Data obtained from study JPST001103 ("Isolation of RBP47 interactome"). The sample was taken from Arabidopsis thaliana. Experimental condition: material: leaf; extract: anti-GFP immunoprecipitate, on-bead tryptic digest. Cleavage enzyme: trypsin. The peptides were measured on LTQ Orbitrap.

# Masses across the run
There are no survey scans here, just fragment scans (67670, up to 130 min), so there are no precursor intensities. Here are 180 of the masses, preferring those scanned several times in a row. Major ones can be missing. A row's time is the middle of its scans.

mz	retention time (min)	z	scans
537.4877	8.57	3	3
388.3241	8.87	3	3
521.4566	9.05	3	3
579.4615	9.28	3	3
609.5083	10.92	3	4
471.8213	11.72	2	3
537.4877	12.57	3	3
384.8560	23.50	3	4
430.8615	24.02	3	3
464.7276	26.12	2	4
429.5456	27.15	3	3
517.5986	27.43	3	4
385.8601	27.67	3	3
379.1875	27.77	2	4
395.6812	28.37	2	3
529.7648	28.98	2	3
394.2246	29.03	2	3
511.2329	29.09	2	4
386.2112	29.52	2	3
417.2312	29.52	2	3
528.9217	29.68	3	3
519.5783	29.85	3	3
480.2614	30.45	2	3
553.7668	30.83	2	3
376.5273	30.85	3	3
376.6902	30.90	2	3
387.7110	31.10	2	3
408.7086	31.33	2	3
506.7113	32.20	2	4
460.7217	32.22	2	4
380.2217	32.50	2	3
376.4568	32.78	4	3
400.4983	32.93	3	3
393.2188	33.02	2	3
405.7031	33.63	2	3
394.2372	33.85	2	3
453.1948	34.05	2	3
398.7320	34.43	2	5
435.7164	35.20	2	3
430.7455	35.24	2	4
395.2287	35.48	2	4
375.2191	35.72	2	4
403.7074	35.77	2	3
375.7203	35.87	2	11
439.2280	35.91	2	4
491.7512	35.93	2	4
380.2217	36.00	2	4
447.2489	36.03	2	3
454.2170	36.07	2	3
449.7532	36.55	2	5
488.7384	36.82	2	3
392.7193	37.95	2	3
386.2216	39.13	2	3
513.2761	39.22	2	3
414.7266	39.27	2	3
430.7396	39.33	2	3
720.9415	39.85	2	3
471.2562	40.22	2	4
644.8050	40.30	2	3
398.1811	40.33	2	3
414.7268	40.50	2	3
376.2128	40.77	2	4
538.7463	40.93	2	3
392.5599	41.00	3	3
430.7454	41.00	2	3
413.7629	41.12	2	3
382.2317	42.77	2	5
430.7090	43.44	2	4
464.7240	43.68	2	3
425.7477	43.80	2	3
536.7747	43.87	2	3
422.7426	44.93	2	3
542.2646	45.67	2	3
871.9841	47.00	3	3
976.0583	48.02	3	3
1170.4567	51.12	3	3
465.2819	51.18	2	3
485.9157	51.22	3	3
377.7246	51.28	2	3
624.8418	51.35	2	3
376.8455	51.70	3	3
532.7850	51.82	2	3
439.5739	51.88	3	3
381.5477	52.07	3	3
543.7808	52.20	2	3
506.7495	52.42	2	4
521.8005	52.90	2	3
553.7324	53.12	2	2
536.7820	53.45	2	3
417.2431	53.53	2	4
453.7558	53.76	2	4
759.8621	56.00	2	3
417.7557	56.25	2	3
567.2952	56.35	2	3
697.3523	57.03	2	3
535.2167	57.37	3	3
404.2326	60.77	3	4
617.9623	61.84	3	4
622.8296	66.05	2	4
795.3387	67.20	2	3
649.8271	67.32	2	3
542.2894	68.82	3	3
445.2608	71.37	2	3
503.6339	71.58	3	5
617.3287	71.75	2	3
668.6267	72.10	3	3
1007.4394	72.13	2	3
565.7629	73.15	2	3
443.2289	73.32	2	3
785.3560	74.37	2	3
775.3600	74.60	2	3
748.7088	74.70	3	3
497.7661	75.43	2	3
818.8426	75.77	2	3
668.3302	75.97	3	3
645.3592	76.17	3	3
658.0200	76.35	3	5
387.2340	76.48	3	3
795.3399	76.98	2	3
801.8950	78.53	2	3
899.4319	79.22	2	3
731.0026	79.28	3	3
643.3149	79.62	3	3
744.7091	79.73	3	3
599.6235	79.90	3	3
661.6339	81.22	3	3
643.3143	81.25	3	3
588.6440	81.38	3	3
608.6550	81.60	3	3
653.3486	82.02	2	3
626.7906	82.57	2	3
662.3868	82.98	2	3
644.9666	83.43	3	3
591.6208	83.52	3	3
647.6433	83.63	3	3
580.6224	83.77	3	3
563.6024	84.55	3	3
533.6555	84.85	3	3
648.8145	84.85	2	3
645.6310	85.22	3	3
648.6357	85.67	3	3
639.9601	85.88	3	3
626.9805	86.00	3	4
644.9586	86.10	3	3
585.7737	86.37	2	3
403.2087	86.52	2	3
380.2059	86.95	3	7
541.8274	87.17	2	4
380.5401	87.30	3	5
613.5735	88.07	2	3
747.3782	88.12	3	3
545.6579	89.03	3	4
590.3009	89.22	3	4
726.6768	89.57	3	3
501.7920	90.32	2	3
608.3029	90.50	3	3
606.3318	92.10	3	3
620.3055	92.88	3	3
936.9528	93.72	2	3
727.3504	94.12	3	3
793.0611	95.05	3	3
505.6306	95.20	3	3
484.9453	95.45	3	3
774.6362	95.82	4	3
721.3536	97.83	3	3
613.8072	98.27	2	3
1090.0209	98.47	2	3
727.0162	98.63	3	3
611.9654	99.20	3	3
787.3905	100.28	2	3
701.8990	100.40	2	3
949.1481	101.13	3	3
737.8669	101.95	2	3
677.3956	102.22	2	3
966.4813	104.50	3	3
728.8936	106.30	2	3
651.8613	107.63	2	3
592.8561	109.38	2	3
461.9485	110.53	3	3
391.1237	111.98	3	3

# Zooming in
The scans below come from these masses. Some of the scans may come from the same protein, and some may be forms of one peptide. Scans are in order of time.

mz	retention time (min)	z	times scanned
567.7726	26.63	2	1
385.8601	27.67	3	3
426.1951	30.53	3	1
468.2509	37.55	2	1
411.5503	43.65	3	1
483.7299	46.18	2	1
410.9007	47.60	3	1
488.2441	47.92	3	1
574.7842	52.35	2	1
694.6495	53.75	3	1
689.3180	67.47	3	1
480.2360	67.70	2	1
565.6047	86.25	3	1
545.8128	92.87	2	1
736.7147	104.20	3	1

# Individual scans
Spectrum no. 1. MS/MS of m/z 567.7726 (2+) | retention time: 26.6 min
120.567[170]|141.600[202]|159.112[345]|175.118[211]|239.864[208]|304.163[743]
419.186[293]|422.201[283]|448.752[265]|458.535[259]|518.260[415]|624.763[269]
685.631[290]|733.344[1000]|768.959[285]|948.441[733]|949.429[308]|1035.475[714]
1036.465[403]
Sequences that fit:
* VSSQSQVDER (99%)
Fragment ions: 175.118 is y1, 304.163 is y2, 419.186 is y3, 518.260 is y4, 733.344 is y6, 948.441 is y8, 1035.475 is y9, 422.201 is y7-H2O++, 159.112 is a2

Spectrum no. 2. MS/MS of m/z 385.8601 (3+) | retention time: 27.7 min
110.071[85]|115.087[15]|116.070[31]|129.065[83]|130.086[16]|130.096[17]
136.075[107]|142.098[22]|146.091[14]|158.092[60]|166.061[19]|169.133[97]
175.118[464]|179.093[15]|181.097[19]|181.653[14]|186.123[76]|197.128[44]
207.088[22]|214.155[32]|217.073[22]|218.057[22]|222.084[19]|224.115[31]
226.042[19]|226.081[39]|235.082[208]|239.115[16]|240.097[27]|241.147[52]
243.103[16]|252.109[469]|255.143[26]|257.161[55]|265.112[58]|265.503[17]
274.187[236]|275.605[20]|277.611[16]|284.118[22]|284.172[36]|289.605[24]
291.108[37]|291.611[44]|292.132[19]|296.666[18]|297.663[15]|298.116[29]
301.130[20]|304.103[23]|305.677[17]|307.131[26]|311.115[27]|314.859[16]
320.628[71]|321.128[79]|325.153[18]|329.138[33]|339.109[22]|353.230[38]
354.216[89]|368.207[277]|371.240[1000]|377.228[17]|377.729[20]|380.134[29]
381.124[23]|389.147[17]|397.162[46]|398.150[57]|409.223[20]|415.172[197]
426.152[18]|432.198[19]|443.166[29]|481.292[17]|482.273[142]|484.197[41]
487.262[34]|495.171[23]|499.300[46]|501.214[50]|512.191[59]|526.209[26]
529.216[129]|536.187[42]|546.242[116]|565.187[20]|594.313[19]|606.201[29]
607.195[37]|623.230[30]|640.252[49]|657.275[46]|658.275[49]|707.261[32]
Sequences that fit:
* NHYNQQPVR (99%)
Fragment ions: 175.118 is y1, 274.187 is y2, 371.240 is y3, 186.123 is y3++, 499.300 is y4, 252.109 is b2, 415.172 is b3, 529.216 is b4, 265.112 is b4++, 657.275 is b5, 329.138 is b5++, 158.092 is y1-NH3, 257.161 is y2-NH3, 353.230 is y3-H2O, 354.216 is y3-NH3, 481.292 is y4-H2O, 482.273 is y4-NH3, 235.082 is b2-NH3, 397.162 is b3-H2O, 398.150 is b3-NH3, 512.191 is b4-NH3, 640.252 is b5-NH3, 320.628 is b5-NH3++, 224.115 is a2, 169.133 is PV-CO internal, 197.128 is PV internal, 301.130 is HY internal, 110.071 is imm(H), 136.075 is imm(Y)

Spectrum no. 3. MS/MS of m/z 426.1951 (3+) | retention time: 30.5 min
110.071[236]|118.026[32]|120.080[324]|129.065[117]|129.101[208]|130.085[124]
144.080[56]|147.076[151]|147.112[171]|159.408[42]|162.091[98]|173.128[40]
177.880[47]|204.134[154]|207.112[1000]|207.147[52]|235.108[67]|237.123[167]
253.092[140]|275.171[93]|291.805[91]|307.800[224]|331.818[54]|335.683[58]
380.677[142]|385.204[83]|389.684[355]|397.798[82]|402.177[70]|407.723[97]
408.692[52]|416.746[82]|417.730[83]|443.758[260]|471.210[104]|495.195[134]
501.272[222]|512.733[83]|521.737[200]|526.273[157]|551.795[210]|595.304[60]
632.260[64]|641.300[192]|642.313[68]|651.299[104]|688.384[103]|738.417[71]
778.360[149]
Sequences that fit:
* SFTYHDGANHK (99%)
Fragment ions: 147.112 is y1, 526.273 is y5, 641.300 is y6, 778.360 is y7, 389.684 is y7++, 471.210 is y8++, 521.737 is y9++, 235.108 is b2, 129.101 is y1-H2O, 130.085 is y1-NH3, 380.677 is y7-H2O++, 512.733 is y9-H2O++, 207.112 is a2, 129.065 is GA internal, 253.092 is HD internal, 402.177 is TYH internal, 110.071 is imm(H), 120.080 is imm(F)

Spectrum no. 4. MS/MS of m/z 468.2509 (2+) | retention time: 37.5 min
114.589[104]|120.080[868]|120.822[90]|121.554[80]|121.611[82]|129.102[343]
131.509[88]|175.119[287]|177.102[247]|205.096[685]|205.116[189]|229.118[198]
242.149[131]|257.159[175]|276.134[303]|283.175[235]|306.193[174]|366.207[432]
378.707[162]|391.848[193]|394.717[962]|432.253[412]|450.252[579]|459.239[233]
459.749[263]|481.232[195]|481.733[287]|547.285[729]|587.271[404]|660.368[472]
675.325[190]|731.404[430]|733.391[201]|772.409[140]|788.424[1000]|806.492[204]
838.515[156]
Sequences that fit:
* FGALDKER (99%)
Fragment ions: 175.119 is y1, 432.253 is y3, 547.285 is y4, 660.368 is y5, 731.404 is y6, 366.207 is y6++, 788.424 is y7, 394.717 is y7++, 205.096 is b2, 276.134 is b3, 177.102 is a2, 459.239 is parent-H2O++, 229.118 is LD internal, 242.149 is GAL internal, 120.080 is imm(F)

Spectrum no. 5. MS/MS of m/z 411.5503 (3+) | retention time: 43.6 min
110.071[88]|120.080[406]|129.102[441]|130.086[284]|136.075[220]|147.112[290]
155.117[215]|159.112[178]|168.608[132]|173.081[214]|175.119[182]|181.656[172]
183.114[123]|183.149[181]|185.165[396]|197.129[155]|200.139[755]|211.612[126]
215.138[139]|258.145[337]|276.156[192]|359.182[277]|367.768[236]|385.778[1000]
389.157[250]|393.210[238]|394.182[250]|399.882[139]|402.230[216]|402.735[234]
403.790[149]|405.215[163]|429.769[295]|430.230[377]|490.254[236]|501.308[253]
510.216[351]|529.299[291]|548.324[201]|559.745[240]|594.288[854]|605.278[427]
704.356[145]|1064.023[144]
Sequences that fit:
* KSDVVVDVDEK (99%)
Fragment ions: 147.112 is y1, 276.156 is y2, 490.254 is y4, 605.278 is y5, 430.230 is b4, 529.299 is b5, 129.102 is y1-H2O, 130.086 is y1-NH3, 258.145 is y2-H2O, 393.210 is y7-H2O++

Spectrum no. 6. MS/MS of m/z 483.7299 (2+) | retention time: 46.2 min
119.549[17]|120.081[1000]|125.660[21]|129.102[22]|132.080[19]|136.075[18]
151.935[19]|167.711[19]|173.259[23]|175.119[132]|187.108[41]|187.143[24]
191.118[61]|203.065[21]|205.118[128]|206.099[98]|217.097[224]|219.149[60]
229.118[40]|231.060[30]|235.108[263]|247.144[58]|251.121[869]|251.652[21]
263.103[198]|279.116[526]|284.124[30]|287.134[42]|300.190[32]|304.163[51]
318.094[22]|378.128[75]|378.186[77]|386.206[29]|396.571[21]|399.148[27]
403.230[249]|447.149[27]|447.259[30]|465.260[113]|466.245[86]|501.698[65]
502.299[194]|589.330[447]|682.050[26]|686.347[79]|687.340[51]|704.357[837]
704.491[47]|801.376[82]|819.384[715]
Sequences that fit:
* FDDSVVER (99%)
Fragment ions: 175.119 is y1, 304.163 is y2, 403.230 is y3, 502.299 is y4, 251.652 is y4++, 589.330 is y5, 704.357 is y6, 819.384 is y7, 263.103 is b2, 378.128 is b3, 287.134 is y2-NH3, 386.206 is y3-NH3, 686.347 is y6-H2O, 801.376 is y7-H2O, 447.149 is b4-H2O, 235.108 is a2, 187.108 is SV internal, 203.065 is DS internal, 229.118 is VE internal, 231.060 is DD internal, 318.094 is DDS internal, 120.081 is imm(F)

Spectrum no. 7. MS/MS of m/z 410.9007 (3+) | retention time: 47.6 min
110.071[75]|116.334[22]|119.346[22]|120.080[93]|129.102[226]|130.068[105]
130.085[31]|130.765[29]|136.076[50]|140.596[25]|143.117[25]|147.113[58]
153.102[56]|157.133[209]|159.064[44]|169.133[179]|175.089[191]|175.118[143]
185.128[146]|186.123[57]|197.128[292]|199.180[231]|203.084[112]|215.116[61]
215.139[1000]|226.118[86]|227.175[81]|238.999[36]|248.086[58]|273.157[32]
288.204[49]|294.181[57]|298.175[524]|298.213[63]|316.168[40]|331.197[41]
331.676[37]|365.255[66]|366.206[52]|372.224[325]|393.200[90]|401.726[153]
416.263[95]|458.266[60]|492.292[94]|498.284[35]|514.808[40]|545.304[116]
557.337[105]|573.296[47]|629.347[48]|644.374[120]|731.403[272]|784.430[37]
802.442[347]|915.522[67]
Sequences that fit:
* MALLASSGKPQK (99%)
Fragment ions: 147.113 is y1, 372.224 is y3, 557.337 is y5, 644.374 is y6, 731.403 is y7, 366.206 is y7++, 802.442 is y8, 401.726 is y8++, 915.522 is y9, 458.266 is y9++, 514.808 is y10++, 203.084 is b2, 316.168 is b3, 129.102 is y1-H2O, 130.085 is y1-NH3, 784.430 is y8-H2O, 175.089 is a2, 273.157 is SGK internal, 298.213 is ALL internal

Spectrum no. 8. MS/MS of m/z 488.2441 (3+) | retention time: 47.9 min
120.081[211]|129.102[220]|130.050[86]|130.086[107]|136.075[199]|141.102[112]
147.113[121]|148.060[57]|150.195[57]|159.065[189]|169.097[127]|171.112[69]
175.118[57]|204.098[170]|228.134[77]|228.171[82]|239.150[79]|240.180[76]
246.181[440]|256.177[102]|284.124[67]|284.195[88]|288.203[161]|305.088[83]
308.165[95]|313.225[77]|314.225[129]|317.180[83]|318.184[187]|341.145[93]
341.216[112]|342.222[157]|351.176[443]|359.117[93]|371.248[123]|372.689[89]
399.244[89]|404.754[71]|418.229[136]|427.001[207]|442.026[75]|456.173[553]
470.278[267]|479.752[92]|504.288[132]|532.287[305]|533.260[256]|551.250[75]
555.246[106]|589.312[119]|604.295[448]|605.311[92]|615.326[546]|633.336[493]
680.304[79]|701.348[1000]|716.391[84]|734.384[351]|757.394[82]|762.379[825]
Sequences that fit:
* VRFETEPADGDVK (99%)
Fragment ions: 147.113 is y1, 246.181 is y2, 418.229 is y4, 533.260 is y5, 604.295 is y6, 701.348 is y7, 351.176 is y7++, 256.177 is b2, 532.287 is b4, 633.336 is b5, 762.379 is b6, 129.102 is y1-H2O, 130.086 is y1-NH3, 228.171 is y2-H2O, 239.150 is b2-NH3, 120.081 is b2-NH3++, 615.326 is b5-H2O, 308.165 is b5-H2O++, 372.689 is b6-H2O++, 734.384 is a6, 141.102 is PA-CO internal, 169.097 is PA internal, 284.124 is PAD internal, 341.145 is PADG internal, 359.117 is ADGD internal, 456.173 is PADGD internal

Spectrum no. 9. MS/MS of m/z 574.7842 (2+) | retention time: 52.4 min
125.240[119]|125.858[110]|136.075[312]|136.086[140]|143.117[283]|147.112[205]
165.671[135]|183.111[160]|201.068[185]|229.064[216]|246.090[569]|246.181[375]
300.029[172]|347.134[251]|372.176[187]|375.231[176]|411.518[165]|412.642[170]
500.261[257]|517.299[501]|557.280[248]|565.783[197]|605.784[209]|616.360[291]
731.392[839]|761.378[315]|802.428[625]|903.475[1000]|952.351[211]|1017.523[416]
Sequences that fit:
* MNTADVAAEVK (99%)
Fragment ions: 147.112 is y1, 246.181 is y2, 517.299 is y5, 616.360 is y6, 731.392 is y7, 802.428 is y8, 903.475 is y9, 1017.523 is y10, 246.090 is b2, 347.134 is b3, 500.261 is y10-H2O++, 229.064 is b2-NH3, 565.783 is parent-H2O++

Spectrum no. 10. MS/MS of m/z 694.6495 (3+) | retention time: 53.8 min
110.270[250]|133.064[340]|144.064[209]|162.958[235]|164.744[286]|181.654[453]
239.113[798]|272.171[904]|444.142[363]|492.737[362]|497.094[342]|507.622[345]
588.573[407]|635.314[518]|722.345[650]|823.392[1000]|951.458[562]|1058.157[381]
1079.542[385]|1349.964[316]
Sequences that fit:
* HTPGTFTNQM[Oxidation]QTSFSEPR (90%)
Fragment ions: 272.171 is y2, 635.314 is y5, 722.345 is y6, 823.392 is y7, 951.458 is y8, 239.113 is b2

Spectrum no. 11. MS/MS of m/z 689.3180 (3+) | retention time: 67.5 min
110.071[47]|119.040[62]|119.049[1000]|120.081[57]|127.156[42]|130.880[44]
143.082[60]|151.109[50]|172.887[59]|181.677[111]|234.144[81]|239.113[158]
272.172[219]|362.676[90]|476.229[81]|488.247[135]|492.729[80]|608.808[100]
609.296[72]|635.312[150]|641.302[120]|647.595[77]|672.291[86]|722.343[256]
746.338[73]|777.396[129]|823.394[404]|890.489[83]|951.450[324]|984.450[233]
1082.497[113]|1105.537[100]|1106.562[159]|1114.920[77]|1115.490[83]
Against scan 10, the neutral mass is about 15.99 Da lighter. Recurring here: scan 10's b2, y2, y5, y6, y7 and y8.
Sequences that fit:
* HTPGTFTNQMQTSFSEPR (99%)
Fragment ions: 272.172 is y2, 488.247 is y4, 635.312 is y5, 722.343 is y6, 823.394 is y7, 951.450 is y8, 476.229 is y8++, 1082.497 is y9, 239.113 is b2, 641.302 is b6, 984.450 is b9, 492.729 is b9++, 1115.490 is b10, 362.676 is b7-H2O++, 110.071 is imm(H), 120.081 is imm(F)

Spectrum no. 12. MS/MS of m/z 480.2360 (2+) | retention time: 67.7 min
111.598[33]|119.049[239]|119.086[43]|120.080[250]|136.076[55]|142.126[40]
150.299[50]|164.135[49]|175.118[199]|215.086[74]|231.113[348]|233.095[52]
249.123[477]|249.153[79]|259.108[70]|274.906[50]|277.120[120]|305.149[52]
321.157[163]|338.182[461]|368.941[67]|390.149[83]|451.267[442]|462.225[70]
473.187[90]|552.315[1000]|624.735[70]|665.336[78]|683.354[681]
Sequences that fit:
* EFMTIYR (99%)
Fragment ions: 175.118 is y1, 338.182 is y2, 451.267 is y3, 552.315 is y4, 683.354 is y5, 277.120 is b2, 321.157 is y2-NH3, 259.108 is b2-H2O, 390.149 is b3-H2O, 249.123 is a2, 215.086 is MT-H2O internal, 233.095 is MT internal, 120.080 is imm(F), 136.076 is imm(Y)

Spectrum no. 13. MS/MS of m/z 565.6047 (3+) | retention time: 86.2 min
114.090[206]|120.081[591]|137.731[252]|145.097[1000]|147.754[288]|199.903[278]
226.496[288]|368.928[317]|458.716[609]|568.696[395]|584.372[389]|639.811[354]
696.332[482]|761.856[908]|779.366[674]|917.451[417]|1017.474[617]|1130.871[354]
Sequences that fit:
* TAMNLFTHMSEASVR (90%)
Fragment ions: 1017.474 is y9, 696.332 is y12++, 761.856 is y13++, 779.366 is b7, 458.716 is b8++, 145.097 is a2, 120.081 is imm(F)

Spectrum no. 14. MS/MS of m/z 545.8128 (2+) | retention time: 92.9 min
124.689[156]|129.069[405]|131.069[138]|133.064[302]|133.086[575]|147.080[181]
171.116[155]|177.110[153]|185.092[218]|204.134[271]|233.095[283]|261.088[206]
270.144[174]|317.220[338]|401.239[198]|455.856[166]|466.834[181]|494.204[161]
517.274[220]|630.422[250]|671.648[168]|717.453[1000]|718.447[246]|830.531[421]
Sequences that fit:
* EMISSLLIGK (99%)
Fragment ions: 204.134 is y2, 317.220 is y3, 630.422 is y6, 717.453 is y7, 830.531 is y8, 261.088 is b2, 233.095 is a2, 401.239 is ISSL internal

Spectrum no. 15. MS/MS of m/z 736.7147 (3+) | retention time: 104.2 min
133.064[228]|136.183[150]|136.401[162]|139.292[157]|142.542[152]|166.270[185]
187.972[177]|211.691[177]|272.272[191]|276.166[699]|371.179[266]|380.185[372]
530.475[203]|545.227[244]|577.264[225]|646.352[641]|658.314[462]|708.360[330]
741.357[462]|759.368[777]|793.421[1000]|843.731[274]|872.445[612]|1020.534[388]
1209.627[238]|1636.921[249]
Sequences that fit:
* RDEGSITIQSTNLFAALDTR (90%)
Fragment ions: 276.166 is y2, 646.352 is y6, 793.421 is y7, 1020.534 is y9, 545.227 is b5, 658.314 is b6, 759.368 is b7, 380.185 is b7++, 872.445 is b8, 708.360 is b13++, 741.357 is b7-H2O, 371.179 is b7-H2O++

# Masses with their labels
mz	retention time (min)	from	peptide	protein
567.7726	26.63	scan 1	VSSQSQVDER	PDP3
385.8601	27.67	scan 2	NHYNQQPVR	Expressed protein (Q9SL96)
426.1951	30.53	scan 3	SFTYHDGANHK	PDP3
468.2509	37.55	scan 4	FGALDKER	PDP3 (or a close relative)
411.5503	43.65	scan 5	KSDVVVDVDEK	PDP3
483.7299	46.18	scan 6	FDDSVVER	PDP3
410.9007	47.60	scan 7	MALLASSGKPQK	hypothetical protein (A0A7G2FJE9)
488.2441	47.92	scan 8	VRFETEPADGDVK	PDP3
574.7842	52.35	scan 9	MNTADVAAEVK	hypothetical protein (A0A7G2FJE9)
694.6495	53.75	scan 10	HTPGTFTNQM[Oxidation]QTSFSEPR	RPSaA (or a close relative)
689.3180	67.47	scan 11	HTPGTFTNQMQTSFSEPR	RPSaA (or a close relative)
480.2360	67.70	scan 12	EFMTIYR	PDP3
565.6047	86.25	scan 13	TAMNLFTHMSEASVR	hypothetical protein (A0A7G2FJE9)
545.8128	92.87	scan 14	EMISSLLIGK	PDP3
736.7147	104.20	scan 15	RDEGSITIQSTNLFAALDTR	Expressed protein (Q9SL96)

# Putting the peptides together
- Scans 1, 3, 4, 5, 6, 8, 12 and 14: 8 peptides of PWWP domain-containing protein 3 (PDP3, Q9FNE4). These scans cover residues 49-59, 254-263, 396-408, 512-519, 566-575, 653-670 and 889-896 of its 1008 residues. 1 of the peptides could also come from a close relative.
- Scans 2 and 15: 2 peptides of Expressed protein (At2g25670, Q9SL96). These scans cover residues 8-27 and 310-318 of its 318 residues.
- Scans 7, 9 and 13: 3 peptides of hypothetical protein (AT9943_LOCUS21765, A0A7G2FJE9). These scans cover residues 6-16, 875-886 and 1008-1022 of its 1366 residues.